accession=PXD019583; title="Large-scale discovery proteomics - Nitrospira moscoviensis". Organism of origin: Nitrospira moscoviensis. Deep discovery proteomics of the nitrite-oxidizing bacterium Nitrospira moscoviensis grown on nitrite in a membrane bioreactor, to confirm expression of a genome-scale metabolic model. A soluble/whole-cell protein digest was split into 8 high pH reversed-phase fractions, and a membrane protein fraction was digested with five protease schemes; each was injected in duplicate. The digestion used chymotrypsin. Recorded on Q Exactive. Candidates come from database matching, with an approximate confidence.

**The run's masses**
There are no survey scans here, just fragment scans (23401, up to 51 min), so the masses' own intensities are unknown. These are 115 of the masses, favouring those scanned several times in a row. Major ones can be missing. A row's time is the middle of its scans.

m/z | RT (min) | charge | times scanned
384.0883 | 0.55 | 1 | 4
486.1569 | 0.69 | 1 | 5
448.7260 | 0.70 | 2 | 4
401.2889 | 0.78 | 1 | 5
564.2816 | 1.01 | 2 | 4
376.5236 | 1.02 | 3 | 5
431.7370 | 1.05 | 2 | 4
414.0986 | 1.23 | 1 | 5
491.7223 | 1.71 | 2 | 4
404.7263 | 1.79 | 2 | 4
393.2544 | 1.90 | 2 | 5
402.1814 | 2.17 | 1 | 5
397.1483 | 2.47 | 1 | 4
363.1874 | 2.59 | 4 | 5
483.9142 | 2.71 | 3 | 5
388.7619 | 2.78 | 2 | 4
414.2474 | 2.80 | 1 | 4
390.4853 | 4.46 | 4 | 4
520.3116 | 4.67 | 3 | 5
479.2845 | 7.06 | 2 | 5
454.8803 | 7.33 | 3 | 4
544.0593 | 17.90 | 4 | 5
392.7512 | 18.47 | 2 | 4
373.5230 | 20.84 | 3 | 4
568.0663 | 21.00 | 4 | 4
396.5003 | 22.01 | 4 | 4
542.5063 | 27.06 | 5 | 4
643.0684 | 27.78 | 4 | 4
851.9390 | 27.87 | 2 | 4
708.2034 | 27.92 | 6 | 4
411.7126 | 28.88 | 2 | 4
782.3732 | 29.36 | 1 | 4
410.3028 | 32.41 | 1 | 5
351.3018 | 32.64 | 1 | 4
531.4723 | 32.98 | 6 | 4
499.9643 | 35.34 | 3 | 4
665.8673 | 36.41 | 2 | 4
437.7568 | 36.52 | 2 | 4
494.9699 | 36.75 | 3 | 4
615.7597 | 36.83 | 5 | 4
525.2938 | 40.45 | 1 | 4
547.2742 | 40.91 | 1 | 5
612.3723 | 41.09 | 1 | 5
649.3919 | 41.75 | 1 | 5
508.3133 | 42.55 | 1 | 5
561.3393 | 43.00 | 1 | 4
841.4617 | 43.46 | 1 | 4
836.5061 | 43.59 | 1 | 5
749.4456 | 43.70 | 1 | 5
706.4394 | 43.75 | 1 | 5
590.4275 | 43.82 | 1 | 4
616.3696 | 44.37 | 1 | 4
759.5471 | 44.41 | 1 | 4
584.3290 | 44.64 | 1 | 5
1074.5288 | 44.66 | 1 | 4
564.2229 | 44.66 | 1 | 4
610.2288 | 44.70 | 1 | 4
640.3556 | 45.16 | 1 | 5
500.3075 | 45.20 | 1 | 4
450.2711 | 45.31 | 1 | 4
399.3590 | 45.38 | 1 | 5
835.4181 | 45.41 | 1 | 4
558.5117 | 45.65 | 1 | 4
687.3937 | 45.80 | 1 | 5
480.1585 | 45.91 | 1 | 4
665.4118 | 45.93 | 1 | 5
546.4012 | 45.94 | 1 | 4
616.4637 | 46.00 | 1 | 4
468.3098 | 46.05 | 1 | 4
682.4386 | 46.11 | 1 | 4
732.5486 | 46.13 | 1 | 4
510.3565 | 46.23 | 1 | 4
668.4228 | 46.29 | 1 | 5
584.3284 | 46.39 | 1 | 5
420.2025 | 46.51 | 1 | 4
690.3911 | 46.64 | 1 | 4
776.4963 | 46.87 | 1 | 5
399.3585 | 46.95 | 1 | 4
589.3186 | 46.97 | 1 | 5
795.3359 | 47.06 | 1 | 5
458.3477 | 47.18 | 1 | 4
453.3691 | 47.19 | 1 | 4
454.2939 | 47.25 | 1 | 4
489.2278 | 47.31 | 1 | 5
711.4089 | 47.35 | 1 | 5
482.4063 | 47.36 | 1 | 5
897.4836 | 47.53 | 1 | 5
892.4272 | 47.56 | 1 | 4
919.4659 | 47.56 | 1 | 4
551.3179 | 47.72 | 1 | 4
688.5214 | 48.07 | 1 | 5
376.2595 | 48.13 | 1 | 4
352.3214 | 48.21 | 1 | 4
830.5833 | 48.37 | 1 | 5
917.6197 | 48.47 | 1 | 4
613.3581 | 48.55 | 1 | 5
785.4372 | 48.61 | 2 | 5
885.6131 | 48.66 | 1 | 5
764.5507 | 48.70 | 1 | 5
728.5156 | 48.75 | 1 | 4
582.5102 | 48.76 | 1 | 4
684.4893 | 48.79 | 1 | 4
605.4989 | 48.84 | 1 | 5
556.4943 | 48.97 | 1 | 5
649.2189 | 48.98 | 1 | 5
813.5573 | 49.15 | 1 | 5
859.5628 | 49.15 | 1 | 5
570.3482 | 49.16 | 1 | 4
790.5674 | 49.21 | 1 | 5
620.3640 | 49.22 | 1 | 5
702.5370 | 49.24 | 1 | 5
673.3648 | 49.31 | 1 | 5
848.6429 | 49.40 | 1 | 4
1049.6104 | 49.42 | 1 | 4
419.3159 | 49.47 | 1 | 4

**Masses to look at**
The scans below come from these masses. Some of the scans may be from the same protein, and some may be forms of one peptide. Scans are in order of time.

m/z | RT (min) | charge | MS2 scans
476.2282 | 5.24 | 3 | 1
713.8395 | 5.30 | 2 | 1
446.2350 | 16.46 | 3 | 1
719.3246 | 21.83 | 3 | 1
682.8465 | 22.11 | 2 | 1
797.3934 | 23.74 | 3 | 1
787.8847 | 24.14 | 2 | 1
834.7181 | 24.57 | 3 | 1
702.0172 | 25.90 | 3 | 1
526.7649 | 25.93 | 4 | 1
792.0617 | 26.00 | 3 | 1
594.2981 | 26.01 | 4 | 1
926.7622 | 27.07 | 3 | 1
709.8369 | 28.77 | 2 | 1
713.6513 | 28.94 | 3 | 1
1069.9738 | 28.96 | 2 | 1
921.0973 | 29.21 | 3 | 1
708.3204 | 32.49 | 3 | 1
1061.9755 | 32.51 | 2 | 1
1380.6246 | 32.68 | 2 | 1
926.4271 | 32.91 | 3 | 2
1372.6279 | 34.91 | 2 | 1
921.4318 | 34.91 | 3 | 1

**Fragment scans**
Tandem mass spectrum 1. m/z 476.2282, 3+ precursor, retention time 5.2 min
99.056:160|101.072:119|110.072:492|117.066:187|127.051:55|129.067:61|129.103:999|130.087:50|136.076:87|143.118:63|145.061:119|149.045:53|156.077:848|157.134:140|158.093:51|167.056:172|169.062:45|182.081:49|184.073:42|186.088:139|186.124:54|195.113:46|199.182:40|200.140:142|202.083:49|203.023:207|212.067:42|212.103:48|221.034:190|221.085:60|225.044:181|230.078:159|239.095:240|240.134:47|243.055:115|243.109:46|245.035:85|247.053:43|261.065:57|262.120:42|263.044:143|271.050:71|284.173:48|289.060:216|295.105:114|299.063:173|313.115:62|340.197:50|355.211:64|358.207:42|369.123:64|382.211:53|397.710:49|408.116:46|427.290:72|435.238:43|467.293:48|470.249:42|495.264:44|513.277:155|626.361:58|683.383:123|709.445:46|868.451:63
Call: GSNDNAGQGLGTAKH
Confidence: 0.99
Runners-up: none in contention
Source protein: Alginate export domain-containing protein (NITMOv2_4425, A0A0K2GIM6)
Annotation: y1 156.077, y2 284.173, y3 355.211, y5 513.277, y6 626.361, y7 683.383, y9 868.451, y10 2+ 470.249, b2 145.061, y5-H2O 495.264, y8-NH3 2+ 397.710, b2-H2O 127.051, a2 117.066, internal-NAG 243.109, internal-GTAK 358.207, immonium Q 101.072, immonium H 110.072

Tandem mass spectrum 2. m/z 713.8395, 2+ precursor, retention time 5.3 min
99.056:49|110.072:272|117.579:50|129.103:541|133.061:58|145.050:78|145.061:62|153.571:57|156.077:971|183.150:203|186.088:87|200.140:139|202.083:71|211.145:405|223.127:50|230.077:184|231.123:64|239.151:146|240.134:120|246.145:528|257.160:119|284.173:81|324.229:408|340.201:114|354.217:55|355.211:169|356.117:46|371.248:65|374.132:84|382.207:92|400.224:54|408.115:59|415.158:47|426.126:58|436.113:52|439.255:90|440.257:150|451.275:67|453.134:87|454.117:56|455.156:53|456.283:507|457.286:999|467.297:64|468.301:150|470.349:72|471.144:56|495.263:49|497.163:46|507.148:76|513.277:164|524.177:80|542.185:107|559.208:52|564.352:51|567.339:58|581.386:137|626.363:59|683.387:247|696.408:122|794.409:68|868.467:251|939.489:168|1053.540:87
Same neutral mass as scan 1, in a different charge state and at about the same time. Shared peaks include that scan's b2, y1, y2, y3, y5, y6, y7 and y9.
Call: GSNDNAGQGLGTAKH
Confidence: 0.99
Runners-up: none in contention
Source protein: Alginate export domain-containing protein (NITMOv2_4425, A0A0K2GIM6)
Annotation: y1 156.077, y2 284.173, y3 355.211, y5 513.277, y6 626.363, y7 683.387, y9 868.467, y10 939.489, y11 1053.540, b2 145.061, b4 374.132, b6 559.208, y5-H2O 495.263, y8-NH3 794.409, b4-H2O 356.117, b5-NH3 471.144, b6-NH3 542.185, internal-NDNA 415.158, immonium H 110.072

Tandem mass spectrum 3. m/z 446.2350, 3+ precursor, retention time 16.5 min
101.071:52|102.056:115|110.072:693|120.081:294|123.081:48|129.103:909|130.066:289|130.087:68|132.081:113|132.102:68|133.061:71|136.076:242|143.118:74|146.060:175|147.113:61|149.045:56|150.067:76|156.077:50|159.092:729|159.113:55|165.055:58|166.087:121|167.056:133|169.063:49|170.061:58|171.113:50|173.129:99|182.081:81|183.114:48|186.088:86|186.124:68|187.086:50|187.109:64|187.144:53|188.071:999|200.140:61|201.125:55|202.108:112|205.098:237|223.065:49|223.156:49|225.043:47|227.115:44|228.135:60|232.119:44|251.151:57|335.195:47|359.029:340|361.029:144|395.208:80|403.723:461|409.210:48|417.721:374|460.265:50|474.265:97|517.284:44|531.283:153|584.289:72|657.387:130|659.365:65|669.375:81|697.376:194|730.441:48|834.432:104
Call: GQQRNLHINAW
Confidence: 0.99
Runners-up: none in contention
Source protein: Alginate export domain-containing protein (NITMOv2_4425, A0A0K2GIM6)
Annotation: y1 205.098, b2 186.088, b5 584.289, b6 697.376, b7 834.432, b7 2+ 417.721, b8 2+ 474.265, b9 2+ 531.283, y1-H2O 187.086, b2-NH3 169.063, b4-NH3 2+ 227.115, b7-NH3 2+ 409.210, immonium Q 101.071, immonium H 110.072, immonium W 159.092

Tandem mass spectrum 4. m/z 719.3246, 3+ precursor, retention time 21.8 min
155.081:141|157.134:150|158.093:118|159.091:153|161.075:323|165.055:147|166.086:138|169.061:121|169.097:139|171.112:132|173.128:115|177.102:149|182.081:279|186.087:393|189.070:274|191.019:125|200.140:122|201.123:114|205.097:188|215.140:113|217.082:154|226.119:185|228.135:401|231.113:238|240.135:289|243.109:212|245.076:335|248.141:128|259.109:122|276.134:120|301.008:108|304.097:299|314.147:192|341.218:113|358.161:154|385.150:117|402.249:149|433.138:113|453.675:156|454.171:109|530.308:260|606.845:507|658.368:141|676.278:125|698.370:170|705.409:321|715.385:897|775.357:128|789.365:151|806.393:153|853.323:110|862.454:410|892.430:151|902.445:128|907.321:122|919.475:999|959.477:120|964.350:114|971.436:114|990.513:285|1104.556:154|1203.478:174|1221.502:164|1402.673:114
Call: QFGSM(+15.99)GDNAGANAGFGQQRNL
Confidence: 0.99
Runners-up: none in contention
Source protein: Alginate export domain-containing protein (NITMOv2_4425, A0A0K2GIM6)
Annotation: y3 402.249, y4 530.308, y5 658.368, y6 715.385, y7 862.454, y8 919.475, y9 990.513, y10 1104.556, b2 276.134, b8 853.323, y2-H2O 228.135, y8-NH3 902.445, b2-NH3 259.109, b9-NH3 907.321, b10-NH3 964.350, a2 248.141, internal-NAG 243.109, internal-GQQ 314.147

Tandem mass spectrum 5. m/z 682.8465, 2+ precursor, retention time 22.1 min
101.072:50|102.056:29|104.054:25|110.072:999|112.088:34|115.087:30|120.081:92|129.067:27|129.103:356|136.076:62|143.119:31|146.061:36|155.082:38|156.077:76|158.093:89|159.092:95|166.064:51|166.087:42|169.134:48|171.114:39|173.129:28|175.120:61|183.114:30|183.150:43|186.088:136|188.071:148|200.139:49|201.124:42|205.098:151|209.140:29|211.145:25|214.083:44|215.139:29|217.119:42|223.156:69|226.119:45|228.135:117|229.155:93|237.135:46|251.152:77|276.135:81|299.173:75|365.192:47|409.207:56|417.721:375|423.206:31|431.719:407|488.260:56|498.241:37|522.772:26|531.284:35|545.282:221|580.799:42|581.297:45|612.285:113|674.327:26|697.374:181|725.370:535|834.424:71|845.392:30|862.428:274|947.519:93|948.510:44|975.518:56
Compared with scan 3, this peptide measures about 28.00 Da heavier. Shared peaks include that scan's y1. Shifted by that mass, divided by the ion's charge: that scan's b2 to 214.083, b5 to 612.285, b6 to 725.370, b7 to 862.428, b7 2+ to 431.719.
Call: (+27.99)-GQQRNLHINAW
Confidence: 0.80
Runners-up: other (0.20)
Source protein: Alginate export domain-containing protein (NITMOv2_4425, A0A0K2GIM6), if the peptide is right
Annotation: y1 205.098, y2 276.135, b2 214.083, b4 498.241, b5 612.285, b6 725.370, b7 862.428, b7 2+ 431.719, b8 975.518, b8 2+ 488.260, b9 2+ 545.282, b10 2+ 580.799, b7-NH3 2+ 423.206, a2 186.088, a6 697.374, a8 947.519, precursor-NH3 2+ 674.327, internal-NL-CO 200.139, internal-LH-CO 223.156, internal-NL 228.135, internal-LH 251.152, internal-INA 299.173, internal-NLH 365.192, immonium Q 101.072, immonium H 110.072, immonium R-NH3 112.088, immonium W 159.092, b10 2+ isotope 581.297

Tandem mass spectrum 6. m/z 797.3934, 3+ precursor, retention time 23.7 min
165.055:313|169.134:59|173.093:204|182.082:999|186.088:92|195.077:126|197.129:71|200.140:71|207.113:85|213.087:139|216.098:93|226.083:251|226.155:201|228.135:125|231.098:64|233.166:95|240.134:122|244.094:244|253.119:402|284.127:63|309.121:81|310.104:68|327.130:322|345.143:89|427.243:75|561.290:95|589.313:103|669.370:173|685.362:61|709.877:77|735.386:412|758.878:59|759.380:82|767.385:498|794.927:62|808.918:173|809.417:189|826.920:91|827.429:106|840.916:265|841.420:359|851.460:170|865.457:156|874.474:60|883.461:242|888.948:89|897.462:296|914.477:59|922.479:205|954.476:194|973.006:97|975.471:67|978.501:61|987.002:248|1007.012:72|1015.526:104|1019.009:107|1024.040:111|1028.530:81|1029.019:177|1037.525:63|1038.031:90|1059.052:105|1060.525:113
Call: VGNRIEM(+15.99)RKGNFDFINETAY
Confidence: 0.99
Runners-up: none in contention
Source protein: Alginate export domain-containing protein (NITMOv2_4425, A0A0K2GIM6)
Annotation: y1 182.082, y2 253.119, y17 2+ 1060.525, b4 427.243, b6 669.370, b12 2+ 709.877, b13 2+ 767.385, b14 2+ 840.916, b15 2+ 897.462, b16 2+ 954.476, b17 2+ 1019.009, b13-NH3 2+ 758.878, b15-NH3 2+ 888.948, internal-NET-H2O 327.130, internal-NET 345.143, b13-NH3 2+ isotope 759.380, b14 2+ isotope 841.420

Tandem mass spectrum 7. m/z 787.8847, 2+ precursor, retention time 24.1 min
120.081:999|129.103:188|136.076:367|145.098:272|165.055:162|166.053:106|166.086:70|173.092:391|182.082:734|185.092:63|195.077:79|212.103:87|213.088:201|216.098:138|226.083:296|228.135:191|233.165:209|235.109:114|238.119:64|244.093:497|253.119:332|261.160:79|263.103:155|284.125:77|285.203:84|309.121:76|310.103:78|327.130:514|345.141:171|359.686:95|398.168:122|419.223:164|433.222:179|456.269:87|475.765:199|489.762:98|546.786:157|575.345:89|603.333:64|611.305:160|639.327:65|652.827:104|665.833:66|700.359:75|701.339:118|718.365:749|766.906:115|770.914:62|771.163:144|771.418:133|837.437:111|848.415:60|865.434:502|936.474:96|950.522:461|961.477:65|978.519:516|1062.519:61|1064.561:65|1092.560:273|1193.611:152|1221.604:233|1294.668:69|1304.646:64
Against scan 6, this peptide measures about 815.40 Da lighter. Shared peaks include that scan's y1 and y2. Moved by the same mass, divided by the ion's charge: scan 6's b13 2+ to 359.686 (b6 2+ here), b14 2+ to 433.222 (b7 2+ here), b15 2+ to 489.762 (b8 2+ here), b16 2+ to 546.786 (b9 2+ here), b17 2+ to 611.305 (b10 2+ here).
Call: RKGNFDFINETAY
Confidence: 0.99
Runners-up: none in contention
Source protein: Alginate export domain-containing protein (NITMOv2_4425, A0A0K2GIM6)
Annotation: y1 182.082, y2 253.119, b2 285.203, b4 456.269, b5 603.333, b6 718.365, b6 2+ 359.686, b7 865.434, b7 2+ 433.222, b8 978.519, b8 2+ 489.762, b9 1092.560, b9 2+ 546.786, b10 1221.604, b10 2+ 611.305, y2-H2O 235.109, b6-H2O 700.359, b6-NH3 701.339, b11-H2O 1304.646, b11-H2O 2+ 652.827, a5 575.345, a7 837.437, a8 950.522, a9 1064.561, a10 1193.611, internal-TA-CO 145.098, internal-TA 173.092, internal-NE-CO 216.098, internal-NE-H2O 226.083, internal-IN 228.135, internal-FI-CO 233.165, internal-NE 244.093, internal-FI 261.160, internal-FD 263.103, internal-NET-H2O 327.130, internal-NET 345.141, immonium F 120.081, immonium Y 136.076

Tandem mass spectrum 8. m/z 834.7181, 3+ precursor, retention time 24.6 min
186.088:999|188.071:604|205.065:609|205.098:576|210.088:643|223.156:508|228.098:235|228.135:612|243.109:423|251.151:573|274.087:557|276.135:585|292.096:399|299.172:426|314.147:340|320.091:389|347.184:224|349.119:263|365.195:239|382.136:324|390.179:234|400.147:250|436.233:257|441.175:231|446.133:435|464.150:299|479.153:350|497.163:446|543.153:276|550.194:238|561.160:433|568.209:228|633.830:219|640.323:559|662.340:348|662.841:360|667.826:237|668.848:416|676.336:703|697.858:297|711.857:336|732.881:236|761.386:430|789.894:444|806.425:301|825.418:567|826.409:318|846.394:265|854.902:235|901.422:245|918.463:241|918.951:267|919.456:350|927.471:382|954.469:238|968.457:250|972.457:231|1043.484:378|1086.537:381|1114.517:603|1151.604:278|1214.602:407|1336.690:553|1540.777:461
Call: GSM(+15.99)GDNAGANAGFGQQRNLHINAW
Confidence: 0.99
Runners-up: none in contention
Source protein: Alginate export domain-containing protein (NITMOv2_4425, A0A0K2GIM6)
Annotation: y1 205.098, y2 276.135, y3 390.179, y5 640.323, y9 1151.604, y11 1336.690, y11 2+ 668.848, y13 1540.777, y17 2+ 927.471, b3 292.096, b4 349.119, b5 464.150, y17-NH3 2+ 918.951, y18-NH3 2+ 954.469, b3-CH4SO 228.098, b3-H2O 274.087, b5-CH4SO 400.147, b5-H2O 446.133, b6-NH3 561.160, internal-NAG 243.109, internal-INA 299.172, internal-GQQ 314.147, internal-M(+15.99)GD 320.091, internal-NLH 365.195, internal-HINA 436.233, y17-NH3 2+ isotope 919.456

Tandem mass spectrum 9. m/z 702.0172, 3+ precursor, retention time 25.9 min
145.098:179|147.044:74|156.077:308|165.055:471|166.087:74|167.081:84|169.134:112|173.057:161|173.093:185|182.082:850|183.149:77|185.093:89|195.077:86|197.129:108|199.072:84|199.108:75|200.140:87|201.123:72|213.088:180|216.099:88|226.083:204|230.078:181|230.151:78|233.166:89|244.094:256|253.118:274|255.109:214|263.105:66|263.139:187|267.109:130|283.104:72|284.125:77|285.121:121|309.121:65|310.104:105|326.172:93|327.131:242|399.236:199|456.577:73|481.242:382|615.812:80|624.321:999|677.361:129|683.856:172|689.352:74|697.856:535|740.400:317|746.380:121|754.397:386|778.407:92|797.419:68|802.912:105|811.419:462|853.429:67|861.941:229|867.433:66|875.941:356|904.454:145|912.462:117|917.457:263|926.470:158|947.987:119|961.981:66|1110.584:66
Against scan 7, the neutral mass is about 529.27 Da heavier. Recurring here: scan 7's y1 and y2. Shifted by that mass, divided by the ion's charge: that scan's b6 2+ to 624.321 (b10 2+ here), b7 2+ to 697.856 (b11 2+ here), b8 2+ to 754.397 (b12 2+ here), b9 2+ to 811.419 (b13 2+ here), b10 2+ to 875.941 (b14 2+ here).
Call: RIEMRKGNFDFINETAY
Confidence: 0.99
Runners-up: none in contention
Source protein: Alginate export domain-containing protein (NITMOv2_4425, A0A0K2GIM6)
Annotation: y1 182.082, y2 253.118, b3 399.236, b10 2+ 624.321, b11 2+ 697.856, b12 2+ 754.397, b13 2+ 811.419, b14 2+ 875.941, b15 2+ 926.470, b16 2+ 961.981, b10-NH3 2+ 615.812, b13-NH3 2+ 802.912, b14-NH3 2+ 867.433, b15-H2O 2+ 917.457, internal-TA-CO 145.098, internal-TA 173.093, internal-NE-CO 216.099, internal-NE-H2O 226.083, internal-NE 244.094, internal-FD 263.105

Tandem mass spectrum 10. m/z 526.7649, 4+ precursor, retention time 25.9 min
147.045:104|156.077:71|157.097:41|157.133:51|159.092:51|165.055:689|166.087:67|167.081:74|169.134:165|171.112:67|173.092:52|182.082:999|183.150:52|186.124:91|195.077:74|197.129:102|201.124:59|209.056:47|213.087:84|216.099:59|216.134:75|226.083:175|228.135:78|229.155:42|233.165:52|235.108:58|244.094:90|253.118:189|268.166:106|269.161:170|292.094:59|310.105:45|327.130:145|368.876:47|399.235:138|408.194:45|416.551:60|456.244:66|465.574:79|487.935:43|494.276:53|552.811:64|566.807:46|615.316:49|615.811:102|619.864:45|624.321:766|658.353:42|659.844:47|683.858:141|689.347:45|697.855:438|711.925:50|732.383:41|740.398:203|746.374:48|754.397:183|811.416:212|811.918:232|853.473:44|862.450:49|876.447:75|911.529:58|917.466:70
The same neutral mass as scan 9, in a different charge state and at about the same time. The peaks in common include scan 9's b3, b10 2+, b11 2+, b12 2+, b13 2+, y1 and y2.
Call: RIEMRKGNFDFINETAY
Confidence: 0.99
Runners-up: none in contention
Source protein: Alginate export domain-containing protein (NITMOv2_4425, A0A0K2GIM6)
Annotation: y1 182.082, y2 253.118, b3 399.235, b9 2+ 566.807, b10 2+ 624.321, b10 3+ 416.551, b11 2+ 697.855, b11 3+ 465.574, b12 2+ 754.397, b13 2+ 811.416, y2-H2O 235.108, b10-H2O 2+ 615.316, b10-NH3 2+ 615.811, b11-NH3 2+ 689.347, b15-H2O 2+ 917.466, internal-TA 173.092, internal-KG 186.124, internal-NE-CO 216.099, internal-NE-H2O 226.083, internal-IN 228.135, internal-NE 244.094, b13 2+ isotope 811.918

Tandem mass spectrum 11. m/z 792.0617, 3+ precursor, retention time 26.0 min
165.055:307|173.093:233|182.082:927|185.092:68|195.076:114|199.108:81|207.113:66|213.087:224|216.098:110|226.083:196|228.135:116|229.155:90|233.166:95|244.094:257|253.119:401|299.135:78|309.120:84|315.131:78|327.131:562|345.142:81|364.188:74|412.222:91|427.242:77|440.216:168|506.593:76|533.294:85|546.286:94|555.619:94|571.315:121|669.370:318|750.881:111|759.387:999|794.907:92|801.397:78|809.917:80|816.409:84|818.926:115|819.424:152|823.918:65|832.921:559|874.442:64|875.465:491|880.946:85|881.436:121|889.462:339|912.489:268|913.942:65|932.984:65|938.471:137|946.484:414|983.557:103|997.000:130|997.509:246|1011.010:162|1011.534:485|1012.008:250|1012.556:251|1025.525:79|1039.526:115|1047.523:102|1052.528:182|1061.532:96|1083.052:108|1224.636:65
Against scan 6, the neutral mass is about 16.00 Da lighter. Shared peaks include that scan's b4, b6, y1 and y2. Shifted by that mass, divided by the ion's charge: that scan's b13 2+ to 759.387, b14 2+ to 832.921, b15 2+ to 889.462, b16 2+ to 946.484, b17 2+ to 1011.010.
Call: VGNRIEMRKGNFDFINETAY
Confidence: 0.99
Runners-up: none in contention
Source protein: Alginate export domain-containing protein (NITMOv2_4425, A0A0K2GIM6)
Annotation: y1 182.082, y2 253.119, y17 2+ 1052.528, b4 427.242, b6 669.370, b10 2+ 571.315, b13 2+ 759.387, b14 2+ 832.921, b15 2+ 889.462, b16 2+ 946.484, b17 2+ 1011.010, b18 2+ 1061.532, b13-NH3 2+ 750.881, b14-H2O 2+ 823.918, b15-NH3 2+ 880.946, internal-TA 173.093, internal-NE-CO 216.098, internal-NE-H2O 226.083, internal-IN 228.135, internal-NE 244.094, internal-NET-H2O 327.131, internal-NET 345.142

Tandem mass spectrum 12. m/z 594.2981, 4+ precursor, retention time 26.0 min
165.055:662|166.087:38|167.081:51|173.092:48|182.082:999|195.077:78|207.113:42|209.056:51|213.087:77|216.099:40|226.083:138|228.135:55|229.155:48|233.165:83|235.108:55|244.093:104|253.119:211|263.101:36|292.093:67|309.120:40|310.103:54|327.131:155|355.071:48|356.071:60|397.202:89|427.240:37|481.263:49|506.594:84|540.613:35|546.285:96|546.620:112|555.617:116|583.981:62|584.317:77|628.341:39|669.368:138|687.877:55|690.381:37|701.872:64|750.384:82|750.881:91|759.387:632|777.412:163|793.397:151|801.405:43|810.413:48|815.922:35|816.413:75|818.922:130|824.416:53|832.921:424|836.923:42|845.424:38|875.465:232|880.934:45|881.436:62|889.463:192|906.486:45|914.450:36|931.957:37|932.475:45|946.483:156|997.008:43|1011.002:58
Same neutral mass as scan 11, at another charge and at about the same time. Shared peaks include scan 11's b6, b13 2+, b14 2+, b15 2+, b16 2+, b17 2+, y1 and y2.
Call: VGNRIEMRKGNFDFINETAY
Confidence: 0.99
Runners-up: none in contention
Source protein: Alginate export domain-containing protein (NITMOv2_4425, A0A0K2GIM6)
Annotation: y1 182.082, y2 253.119, b4 427.240, b6 669.368, b11 2+ 628.341, b12 2+ 701.872, b13 2+ 759.387, b13 3+ 506.594, b14 2+ 832.921, b14 3+ 555.617, b15 2+ 889.463, b16 2+ 946.483, b17 2+ 1011.002, y2-H2O 235.108, b13-H2O 2+ 750.384, b13-NH3 2+ 750.881, internal-TA 173.092, internal-NE-CO 216.099, internal-NE-H2O 226.083, internal-IN 228.135, internal-NE 244.093, internal-FD 263.101

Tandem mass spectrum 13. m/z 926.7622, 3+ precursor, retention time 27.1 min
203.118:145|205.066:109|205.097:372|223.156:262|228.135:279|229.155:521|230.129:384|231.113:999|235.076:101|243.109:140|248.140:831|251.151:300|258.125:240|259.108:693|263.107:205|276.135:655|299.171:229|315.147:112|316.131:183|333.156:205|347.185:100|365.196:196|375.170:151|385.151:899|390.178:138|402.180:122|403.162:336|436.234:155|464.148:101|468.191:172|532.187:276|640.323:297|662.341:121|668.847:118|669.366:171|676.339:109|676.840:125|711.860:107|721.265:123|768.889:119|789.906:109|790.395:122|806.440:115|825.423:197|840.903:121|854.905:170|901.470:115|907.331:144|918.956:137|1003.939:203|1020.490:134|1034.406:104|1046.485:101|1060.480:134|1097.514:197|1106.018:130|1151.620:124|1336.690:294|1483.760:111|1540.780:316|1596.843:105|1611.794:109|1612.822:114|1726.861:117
Call: QFGSM(+15.99)GDNAGANAGFGQQRNLHINAW picked at isotope +1
Confidence: 0.90
Runners-up: none in contention
Source protein: Alginate export domain-containing protein (NITMOv2_4425, A0A0K2GIM6)
Annotation: y1 205.097, y3 390.178, y5 640.323, y9 1151.620, y11 1336.690, y11 2+ 668.847, y12 1483.760, y13 1540.780, y21 2+ 1106.018, b2 276.135, b3 333.156, y17-NH3 2+ 918.956, y21-NH3 2+ 1097.514, b2-H2O 258.125, b2-NH3 259.108, b3-H2O 315.147, b3-NH3 316.131, b4-H2O 402.180, b4-NH3 403.162, b7-H2O 721.265, b9-NH3 907.331, b11-H2O 1034.406, b20-H2O 2+ 1003.939, b21-H2O 2+ 1060.480, a2 248.140, internal-M(+15.99)G 205.066, internal-LH-CO 223.156, internal-NL 228.135, internal-SM(+15.99) 235.076, internal-NAG 243.109, internal-LH 251.151, internal-INA 299.171, internal-NLH 365.196, internal-HINA 436.234

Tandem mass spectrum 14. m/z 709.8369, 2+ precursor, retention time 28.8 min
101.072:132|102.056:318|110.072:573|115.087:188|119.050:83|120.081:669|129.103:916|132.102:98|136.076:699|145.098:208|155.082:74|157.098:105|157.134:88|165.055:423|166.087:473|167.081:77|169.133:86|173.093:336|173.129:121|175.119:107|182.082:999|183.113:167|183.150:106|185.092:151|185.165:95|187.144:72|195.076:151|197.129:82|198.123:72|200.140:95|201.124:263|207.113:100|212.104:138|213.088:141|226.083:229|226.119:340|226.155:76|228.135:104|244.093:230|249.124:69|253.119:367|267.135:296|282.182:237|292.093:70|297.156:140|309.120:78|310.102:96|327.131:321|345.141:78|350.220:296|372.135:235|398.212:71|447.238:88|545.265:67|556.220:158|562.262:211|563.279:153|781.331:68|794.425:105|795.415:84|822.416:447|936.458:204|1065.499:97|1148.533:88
Relative to scan 7, this peptide measures about 156.10 Da lighter. Recurring here: that scan's y1 and y2. Shifted by that mass: scan 7's b5 to 447.238 (b4 here), b6 to 562.262 (b5 here), b8 to 822.416 (b7 here), b9 to 936.458 (b8 here), b10 to 1065.499 (b9 here).
Call: KGNFDFINETAY
Confidence: 0.99
Runners-up: none in contention
Source protein: Alginate export domain-containing protein (NITMOv2_4425, A0A0K2GIM6)
Annotation: y1 182.082, y2 253.119, b4 447.238, b5 562.262, b7 822.416, b8 936.458, b9 1065.499, b10-H2O 1148.533, a7 794.425, internal-NET-H2O 327.131, internal-NET 345.141, immonium E 102.056, immonium F 120.081, immonium Y 136.076

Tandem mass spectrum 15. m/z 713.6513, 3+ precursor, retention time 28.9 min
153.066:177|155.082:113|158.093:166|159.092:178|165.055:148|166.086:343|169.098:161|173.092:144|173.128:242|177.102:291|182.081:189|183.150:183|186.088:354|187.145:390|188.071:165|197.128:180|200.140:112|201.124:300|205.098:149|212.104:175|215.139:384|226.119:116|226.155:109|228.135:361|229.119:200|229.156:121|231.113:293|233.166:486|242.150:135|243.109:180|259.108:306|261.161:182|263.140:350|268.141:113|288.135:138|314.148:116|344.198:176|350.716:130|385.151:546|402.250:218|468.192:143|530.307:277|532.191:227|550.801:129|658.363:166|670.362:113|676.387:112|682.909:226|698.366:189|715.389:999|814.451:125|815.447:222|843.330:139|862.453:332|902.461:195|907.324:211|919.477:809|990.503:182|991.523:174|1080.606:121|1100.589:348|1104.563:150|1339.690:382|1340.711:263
Against scan 4, this peptide measures about 17.02 Da lighter. Recurring here: scan 4's y3, y4, y5, y6, y7, y8, y9 and y10. Shifted by that mass: scan 4's b2 to 259.108.
Call: (-17.03)-QFGSM(+15.99)GDNAGANAGFGQQRNL
Confidence: 0.99
Runners-up: none in contention
Source protein: Alginate export domain-containing protein (NITMOv2_4425, A0A0K2GIM6)
Annotation: y3 402.250, y4 530.307, y5 658.363, y6 715.389, y7 862.453, y8 919.477, y9 990.503, y10 1104.563, b2 259.108, b9 907.324, y2-H2O 228.135, y2-NH3 229.119, y6-NH3 698.366, y8-NH3 902.461, b4-H2O 385.151, b5-H2O 532.191, b9-CH4SO 843.330, a2 231.113, a3 288.135, internal-NAG 243.109, internal-GQQ 314.148

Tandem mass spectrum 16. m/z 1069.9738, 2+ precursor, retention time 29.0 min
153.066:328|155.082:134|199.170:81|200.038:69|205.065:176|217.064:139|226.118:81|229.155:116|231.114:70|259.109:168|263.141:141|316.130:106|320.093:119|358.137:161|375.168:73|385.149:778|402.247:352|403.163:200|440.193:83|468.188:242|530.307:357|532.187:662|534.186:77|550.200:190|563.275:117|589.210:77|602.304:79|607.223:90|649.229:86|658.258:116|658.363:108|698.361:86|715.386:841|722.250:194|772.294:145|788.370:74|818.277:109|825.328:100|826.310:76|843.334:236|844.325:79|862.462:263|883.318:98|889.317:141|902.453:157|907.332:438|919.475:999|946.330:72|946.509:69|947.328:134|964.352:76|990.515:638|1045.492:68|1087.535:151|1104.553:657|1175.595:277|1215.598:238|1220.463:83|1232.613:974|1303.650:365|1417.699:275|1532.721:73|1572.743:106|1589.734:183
Same neutral mass as scan 15, at another charge and at about the same time. Shared peaks include that scan's y3, y4, y5, y6, y7, y8, y9 and y10.
Call: (-17.03)-QFGSM(+15.99)GDNAGANAGFGQQRNL
Confidence: 0.99
Runners-up: none in contention
Source protein: Alginate export domain-containing protein (NITMOv2_4425, A0A0K2GIM6)
Annotation: y3 402.247, y4 530.307, y5 658.363, y6 715.386, y7 862.462, y8 919.475, y9 990.515, y10 1104.553, y11 1175.595, y12 1232.613, y13 1303.650, y14 1417.699, y15 1532.721, y16 1589.734, b2 259.109, b3 316.130, b4 403.163, b5 550.200, b6 607.223, b7 722.250, b9 907.332, b10 964.352, b13 1220.463, y6-NH3 698.361, y8-NH3 902.453, y10-NH3 1087.535, y12-NH3 1215.598, y16-NH3 1572.743, b4-H2O 385.149, b5-H2O 532.187, b6-H2O 589.210, b8-CH4SO 772.294, b8-H2O 818.277, b9-CH4SO 843.334, b9-H2O 889.317, b10-H2O 946.330, b10-NH3 947.328, a2 231.114, a4 375.168, internal-M(+15.99)G 205.065, internal-M(+15.99)GD 320.093, internal-GDNA 358.137

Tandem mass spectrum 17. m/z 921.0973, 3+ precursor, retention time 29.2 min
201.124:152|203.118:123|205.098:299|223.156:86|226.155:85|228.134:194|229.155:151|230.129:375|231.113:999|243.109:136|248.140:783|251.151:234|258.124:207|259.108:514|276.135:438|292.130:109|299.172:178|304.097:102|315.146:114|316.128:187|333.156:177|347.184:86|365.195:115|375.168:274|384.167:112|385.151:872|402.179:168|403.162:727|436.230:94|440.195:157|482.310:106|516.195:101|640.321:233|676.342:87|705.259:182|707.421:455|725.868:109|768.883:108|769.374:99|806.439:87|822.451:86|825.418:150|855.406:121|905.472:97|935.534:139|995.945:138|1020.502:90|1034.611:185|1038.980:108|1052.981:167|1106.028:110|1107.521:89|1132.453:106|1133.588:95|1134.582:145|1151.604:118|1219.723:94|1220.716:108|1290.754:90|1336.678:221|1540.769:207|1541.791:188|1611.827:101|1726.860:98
Compared with scan 8, the neutral mass is about 259.14 Da heavier. Shared peaks include that scan's y1, y5, y9, y11 and y13.
Call: QFGSMGDNAGANAGFGQQRNLHINAW
Confidence: 0.90
Runners-up: none in contention
Source protein: Alginate export domain-containing protein (NITMOv2_4425, A0A0K2GIM6)
Annotation: y1 205.098, y5 640.321, y9 1151.604, y11 1336.678, y13 1540.769, y14 1611.827, y21 2+ 1106.028, b2 276.135, b3 333.156, y9-NH3 1134.582, b2-H2O 258.124, b2-NH3 259.108, b3-H2O 315.146, b3-NH3 316.128, b4-H2O 402.179, b4-NH3 403.162, b7-H2O 705.259, b12-H2O 1132.453, b20-H2O 2+ 995.945, b21-NH3 2+ 1052.981, a2 248.140, internal-LH-CO 223.156, internal-NL 228.134, internal-NAG 243.109, internal-LH 251.151, internal-FGS 292.130, internal-INA 299.172, internal-MGD 304.097, internal-NLH 365.195, internal-HINA 436.230

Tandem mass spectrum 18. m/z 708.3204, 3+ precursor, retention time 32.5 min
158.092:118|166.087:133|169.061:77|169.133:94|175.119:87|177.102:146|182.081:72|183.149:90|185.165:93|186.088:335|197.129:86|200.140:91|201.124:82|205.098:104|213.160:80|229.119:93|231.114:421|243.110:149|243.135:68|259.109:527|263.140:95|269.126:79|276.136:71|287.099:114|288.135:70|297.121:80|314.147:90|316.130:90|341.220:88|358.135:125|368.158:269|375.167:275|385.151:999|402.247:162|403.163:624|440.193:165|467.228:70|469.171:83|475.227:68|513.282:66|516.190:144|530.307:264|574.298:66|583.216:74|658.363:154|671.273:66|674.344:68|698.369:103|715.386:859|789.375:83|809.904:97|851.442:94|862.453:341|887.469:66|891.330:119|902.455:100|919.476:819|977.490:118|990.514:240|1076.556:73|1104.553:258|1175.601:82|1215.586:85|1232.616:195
Compared with scan 15, this peptide measures about 15.99 Da lighter. Shared peaks include scan 15's y3, y4, y5, y6, y7, y8, y9 and y10. Moved by the same mass: scan 15's b9 to 891.330.
Call: (-17.03)-QFGSMGDNAGANAGFGQQRNL
Confidence: 0.99
Runners-up: none in contention
Source protein: Alginate export domain-containing protein (NITMOv2_4425, A0A0K2GIM6)
Annotation: y3 402.247, y4 530.307, y5 658.363, y6 715.386, y7 862.453, y8 919.476, y9 990.514, y10 1104.553, y11 1175.601, y12 1232.616, b2 259.109, b3 316.130, b4 403.163, b9 891.330, y2-NH3 229.119, y4-NH3 513.282, y8-NH3 902.455, y12-NH3 1215.586, b4-H2O 385.151, b5-H2O 516.190, a2 231.114, a3 288.135, a4 375.167, internal-NA-CO 158.092, internal-FG-CO 177.102, internal-NA 186.088, internal-FG 205.098, internal-NAG 243.110, internal-AGF 276.136, internal-GDN 287.099, internal-GQQ 314.147, internal-GDNA 358.135

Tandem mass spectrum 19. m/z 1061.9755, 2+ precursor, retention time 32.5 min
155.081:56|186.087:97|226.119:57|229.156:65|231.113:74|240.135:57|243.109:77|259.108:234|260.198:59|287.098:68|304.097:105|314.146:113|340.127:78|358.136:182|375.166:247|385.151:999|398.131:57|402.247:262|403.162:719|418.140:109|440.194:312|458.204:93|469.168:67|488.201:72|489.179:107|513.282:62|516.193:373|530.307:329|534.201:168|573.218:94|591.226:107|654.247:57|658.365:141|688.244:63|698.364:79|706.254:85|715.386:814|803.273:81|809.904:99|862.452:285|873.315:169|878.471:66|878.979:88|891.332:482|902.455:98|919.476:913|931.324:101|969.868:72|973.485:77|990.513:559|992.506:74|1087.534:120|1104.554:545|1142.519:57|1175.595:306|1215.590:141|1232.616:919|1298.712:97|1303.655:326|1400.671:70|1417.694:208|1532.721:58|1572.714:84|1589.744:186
Same neutral mass as scan 18, in a different charge state and at about the same time. Shared peaks include that scan's y5, y6, y7, y8, y9, y10, y11 and y12.
Call: (-17.03)-QFGSMGDNAGANAGFGQQRNL
Confidence: 0.99
Runners-up: none in contention
Source protein: Alginate export domain-containing protein (NITMOv2_4425, A0A0K2GIM6)
Annotation: y3 402.247, y4 530.307, y5 658.365, y6 715.386, y7 862.452, y8 919.476, y9 990.513, y10 1104.554, y11 1175.595, y12 1232.616, y13 1303.655, y14 1417.694, y15 1532.721, y16 1589.744, b2 259.108, b4 403.162, b5 534.201, b6 591.226, b7 706.254, b9 891.332, y4-NH3 513.282, y6-NH3 698.364, y8-NH3 902.455, y9-NH3 973.485, y10-NH3 1087.534, y12-NH3 1215.590, y14-NH3 1400.671, y16-NH3 1572.714, b4-H2O 385.151, b5-H2O 516.193, b6-H2O 573.218, b7-H2O 688.244, b8-NH3 803.273, b9-H2O 873.315, b10-NH3 931.324, a2 231.113, a4 375.166, internal-NA 186.087, internal-NAG 243.109, internal-GDN 287.098, internal-MGD 304.097, internal-GQQ 314.146, internal-GDNA 358.136, internal-MGDN 418.140

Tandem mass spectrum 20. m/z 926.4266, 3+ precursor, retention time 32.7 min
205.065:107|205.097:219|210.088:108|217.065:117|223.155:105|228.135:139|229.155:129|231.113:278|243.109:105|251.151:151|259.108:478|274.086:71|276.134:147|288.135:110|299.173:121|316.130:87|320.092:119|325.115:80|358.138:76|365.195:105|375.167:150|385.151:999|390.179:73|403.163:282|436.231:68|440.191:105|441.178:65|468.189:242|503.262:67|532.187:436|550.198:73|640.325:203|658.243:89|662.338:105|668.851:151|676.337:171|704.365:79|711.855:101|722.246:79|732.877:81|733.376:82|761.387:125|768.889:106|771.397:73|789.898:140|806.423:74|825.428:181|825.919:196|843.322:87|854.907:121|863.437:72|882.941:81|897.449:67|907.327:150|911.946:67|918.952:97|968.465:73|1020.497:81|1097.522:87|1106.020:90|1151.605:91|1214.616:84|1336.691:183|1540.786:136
Relative to scan 17, this peptide measures about 15.99 Da heavier. Recurring here: scan 17's b2, y1, y5, y9, y11, y13 and y21 2+.
Call: QFGSM(+15.99)GDNAGANAGFGQQRNLHINAW
Confidence: 0.90
Runners-up: none in contention
Source protein: Alginate export domain-containing protein (NITMOv2_4425, A0A0K2GIM6)
Annotation: y1 205.097, y3 390.179, y4 503.262, y5 640.325, y9 1151.605, y11 1336.691, y11 2+ 668.851, y13 1540.786, y14 2+ 806.423, y15 2+ 863.437, y21 2+ 1106.020, b2 276.134, y15-NH3 2+ 854.907, y17-NH3 2+ 918.952, y21-NH3 2+ 1097.522, b2-NH3 259.108, b3-NH3 316.130, b4-NH3 403.163, b5-NH3 550.198, b7-NH3 722.246, b9-NH3 907.327, internal-NAG 243.109, internal-INA 299.173, internal-M(+15.99)GD 320.092, internal-GDNA 358.138, internal-NLH 365.195, internal-HINA 436.231

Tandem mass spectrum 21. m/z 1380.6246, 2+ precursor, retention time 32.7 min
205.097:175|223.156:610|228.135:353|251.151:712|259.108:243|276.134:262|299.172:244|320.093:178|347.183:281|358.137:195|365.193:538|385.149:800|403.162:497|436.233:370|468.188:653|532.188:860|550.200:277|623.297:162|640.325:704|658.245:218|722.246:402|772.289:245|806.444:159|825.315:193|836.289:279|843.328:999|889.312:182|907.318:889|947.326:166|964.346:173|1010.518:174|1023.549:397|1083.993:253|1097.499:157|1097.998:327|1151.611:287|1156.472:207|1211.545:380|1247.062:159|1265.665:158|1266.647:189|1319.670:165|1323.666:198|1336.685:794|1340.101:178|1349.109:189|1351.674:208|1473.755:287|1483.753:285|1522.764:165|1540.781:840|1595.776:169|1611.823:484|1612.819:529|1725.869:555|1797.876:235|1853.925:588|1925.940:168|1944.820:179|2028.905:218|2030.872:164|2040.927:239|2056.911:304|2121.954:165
Against scan 20, this peptide measures about 17.02 Da lighter. Shared peaks include that scan's y1, y5, y9, y11 and y13. Shifted by that mass: that scan's b2 to 259.108.
Call: (-17.03)-QFGSM(+15.99)GDNAGANAGFGQQRNLHINAW
Confidence: 0.99
Runners-up: none in contention
Source protein: Alginate export domain-containing protein (NITMOv2_4425, A0A0K2GIM6)
Annotation: y1 205.097, y2 276.134, y5 640.325, y8 1023.549, y9 1151.611, y11 1336.685, y12 1483.753, y13 1540.781, y14 1611.823, y15 1725.869, y17 1853.925, b2 259.108, b4 403.162, b5 550.200, b7 722.246, b8 836.289, b9 907.318, b10 964.346, y5-NH3 623.297, y11-NH3 1319.670, y21-NH3 2+ 1097.499, b4-H2O 385.149, b5-H2O 532.188, b7-CH4SO 658.245, b8-CH4SO 772.289, b9-CH4SO 843.328, b9-H2O 889.312, b10-NH3 947.326, b13-CH4SO 1156.472, internal-LH-CO 223.156, internal-NL 228.135, internal-LH 251.151, internal-INA 299.172, internal-M(+15.99)GD 320.093, internal-GDNA 358.137, internal-NLH 365.193, internal-HINA 436.233, y21-NH3 2+ isotope 1097.998, y14 isotope 1612.819

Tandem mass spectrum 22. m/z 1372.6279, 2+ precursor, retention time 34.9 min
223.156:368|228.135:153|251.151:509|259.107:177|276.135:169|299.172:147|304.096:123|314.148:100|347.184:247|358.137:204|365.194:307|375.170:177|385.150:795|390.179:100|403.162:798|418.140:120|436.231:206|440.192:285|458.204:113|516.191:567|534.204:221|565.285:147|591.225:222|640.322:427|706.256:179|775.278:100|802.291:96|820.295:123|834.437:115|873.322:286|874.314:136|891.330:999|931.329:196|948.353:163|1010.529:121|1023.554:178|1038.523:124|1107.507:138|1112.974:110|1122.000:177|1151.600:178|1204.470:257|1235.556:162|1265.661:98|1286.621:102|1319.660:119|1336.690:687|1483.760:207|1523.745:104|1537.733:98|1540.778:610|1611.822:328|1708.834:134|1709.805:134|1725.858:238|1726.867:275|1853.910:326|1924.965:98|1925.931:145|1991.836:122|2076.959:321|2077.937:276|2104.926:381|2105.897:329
Against scan 21, the neutral mass is about 15.99 Da lighter. Shared peaks include scan 21's y8, y9, y11, y12, y13, y14, y15 and y17. Moved by the same mass: scan 21's b5 to 534.204, b7 to 706.256, b8 to 820.295, b9 to 891.330, b10 to 948.353.
Call: (-17.03)-QFGSMGDNAGANAGFGQQRNLHINAW
Confidence: 0.99
Runners-up: none in contention
Source protein: Alginate export domain-containing protein (NITMOv2_4425, A0A0K2GIM6)
Annotation: y2 276.135, y3 390.179, y5 640.322, y8 1023.554, y9 1151.600, y11 1336.690, y12 1483.760, y13 1540.778, y14 1611.822, y15 1725.858, y17 1853.910, y18 1924.965, b2 259.107, b4 403.162, b5 534.204, b6 591.225, b7 706.256, b8 820.295, b9 891.330, b10 948.353, b13 1204.470, b20 1991.836, b21 2104.926, y11-NH3 1319.660, y13-NH3 1523.745, y15-NH3 1708.834, b4-H2O 385.150, b5-H2O 516.191, b8-H2O 802.291, b9-H2O 873.322, b9-NH3 874.314, b10-NH3 931.329, b22-NH3 2+ 1112.974, a4 375.170, internal-LH-CO 223.156, internal-NL 228.135, internal-LH 251.151, internal-INA 299.172, internal-MGD 304.096, internal-GQQ 314.148, internal-GDNA 358.137, internal-NLH 365.194, internal-MGDN 418.140, internal-HINA 436.231, y15 isotope 1726.867

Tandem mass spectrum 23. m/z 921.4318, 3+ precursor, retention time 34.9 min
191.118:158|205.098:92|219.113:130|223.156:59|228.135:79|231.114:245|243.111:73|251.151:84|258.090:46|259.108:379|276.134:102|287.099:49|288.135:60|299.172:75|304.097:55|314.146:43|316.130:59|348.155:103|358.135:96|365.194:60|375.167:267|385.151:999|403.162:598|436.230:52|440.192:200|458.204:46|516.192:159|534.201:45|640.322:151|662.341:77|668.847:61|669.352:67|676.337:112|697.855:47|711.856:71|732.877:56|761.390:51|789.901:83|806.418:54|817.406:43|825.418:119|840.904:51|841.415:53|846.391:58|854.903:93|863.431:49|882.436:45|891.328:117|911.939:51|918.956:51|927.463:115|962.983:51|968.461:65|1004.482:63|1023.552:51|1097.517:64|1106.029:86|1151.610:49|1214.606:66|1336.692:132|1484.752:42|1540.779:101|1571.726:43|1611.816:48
Call: QFGSMGDNAGANAGFGQQRNLHINAW picked at isotope +1
Confidence: 0.90
Runners-up: none in contention
Source protein: Alginate export domain-containing protein (NITMOv2_4425, A0A0K2GIM6)
Annotation: y1 205.098, y5 640.322, y8 1023.552, y9 1151.610, y11 1336.692, y11 2+ 668.847, y13 1540.779, y14 1611.816, y14 2+ 806.418, y15 2+ 863.431, y17 2+ 927.463, y18 2+ 962.983, y21 2+ 1106.029, b2 276.134, y17-NH3 2+ 918.956, y21-NH3 2+ 1097.517, b2-NH3 259.108, b3-NH3 316.130, b4-NH3 403.162, b5-NH3 534.201, b9-NH3 891.328, internal-NAG 243.111, internal-GDN 287.099, internal-INA 299.172, internal-MGD 304.097, internal-GQQ 314.146, internal-GDNA 358.135, internal-NLH 365.194, internal-HINA 436.230, y11 2+ isotope 669.352

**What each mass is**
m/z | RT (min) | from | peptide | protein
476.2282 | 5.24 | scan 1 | GSNDNAGQGLGTAKH | Alginate export domain-containing protein (A0A0K2GIM6)
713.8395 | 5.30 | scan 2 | GSNDNAGQGLGTAKH | Alginate export domain-containing protein (A0A0K2GIM6)
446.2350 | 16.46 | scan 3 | GQQRNLHINAW | Alginate export domain-containing protein (A0A0K2GIM6)
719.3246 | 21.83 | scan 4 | QFGSM(+15.99)GDNAGANAGFGQQRNL | Alginate export domain-containing protein (A0A0K2GIM6)
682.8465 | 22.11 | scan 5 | (+27.99)-GQQRNLHINAW (uncertain) | Alginate export domain-containing protein (A0A0K2GIM6), if the peptide is right
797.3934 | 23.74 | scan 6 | VGNRIEM(+15.99)RKGNFDFINETAY | Alginate export domain-containing protein (A0A0K2GIM6)
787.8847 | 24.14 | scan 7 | RKGNFDFINETAY | Alginate export domain-containing protein (A0A0K2GIM6)
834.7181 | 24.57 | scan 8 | GSM(+15.99)GDNAGANAGFGQQRNLHINAW | Alginate export domain-containing protein (A0A0K2GIM6)
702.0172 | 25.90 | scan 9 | RIEMRKGNFDFINETAY | Alginate export domain-containing protein (A0A0K2GIM6)
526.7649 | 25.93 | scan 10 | RIEMRKGNFDFINETAY | Alginate export domain-containing protein (A0A0K2GIM6)
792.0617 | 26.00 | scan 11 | VGNRIEMRKGNFDFINETAY | Alginate export domain-containing protein (A0A0K2GIM6)
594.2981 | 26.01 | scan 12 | VGNRIEMRKGNFDFINETAY | Alginate export domain-containing protein (A0A0K2GIM6)
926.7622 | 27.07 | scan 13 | QFGSM(+15.99)GDNAGANAGFGQQRNLHINAW picked at isotope +1 | Alginate export domain-containing protein (A0A0K2GIM6)
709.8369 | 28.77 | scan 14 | KGNFDFINETAY | Alginate export domain-containing protein (A0A0K2GIM6)
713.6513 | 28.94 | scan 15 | (-17.03)-QFGSM(+15.99)GDNAGANAGFGQQRNL | Alginate export domain-containing protein (A0A0K2GIM6)
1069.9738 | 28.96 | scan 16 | (-17.03)-QFGSM(+15.99)GDNAGANAGFGQQRNL | Alginate export domain-containing protein (A0A0K2GIM6)
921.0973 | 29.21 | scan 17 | QFGSMGDNAGANAGFGQQRNLHINAW | Alginate export domain-containing protein (A0A0K2GIM6)
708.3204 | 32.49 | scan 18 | (-17.03)-QFGSMGDNAGANAGFGQQRNL | Alginate export domain-containing protein (A0A0K2GIM6)
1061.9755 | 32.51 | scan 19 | (-17.03)-QFGSMGDNAGANAGFGQQRNL | Alginate export domain-containing protein (A0A0K2GIM6)
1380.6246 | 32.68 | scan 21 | (-17.03)-QFGSM(+15.99)GDNAGANAGFGQQRNLHINAW | Alginate export domain-containing protein (A0A0K2GIM6)
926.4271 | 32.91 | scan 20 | QFGSM(+15.99)GDNAGANAGFGQQRNLHINAW | Alginate export domain-containing protein (A0A0K2GIM6)
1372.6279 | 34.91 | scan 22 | (-17.03)-QFGSMGDNAGANAGFGQQRNLHINAW | Alginate export domain-containing protein (A0A0K2GIM6)
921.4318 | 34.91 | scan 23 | QFGSMGDNAGANAGFGQQRNLHINAW picked at isotope +1 | Alginate export domain-containing protein (A0A0K2GIM6)

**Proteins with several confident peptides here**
- Scans 1, 2, 3, 4, 6, 7, 8, 9, 10, 11, 12, 13, 14, 15, 16, 17, 18, 19, 20, 21, 22 and 23: 9 peptides of Alginate export domain-containing protein (NITMOv2_4425, A0A0K2GIM6). These scans cover residues 324-338 and 346-391 of its 568 residues. Scan 5 may belong here too.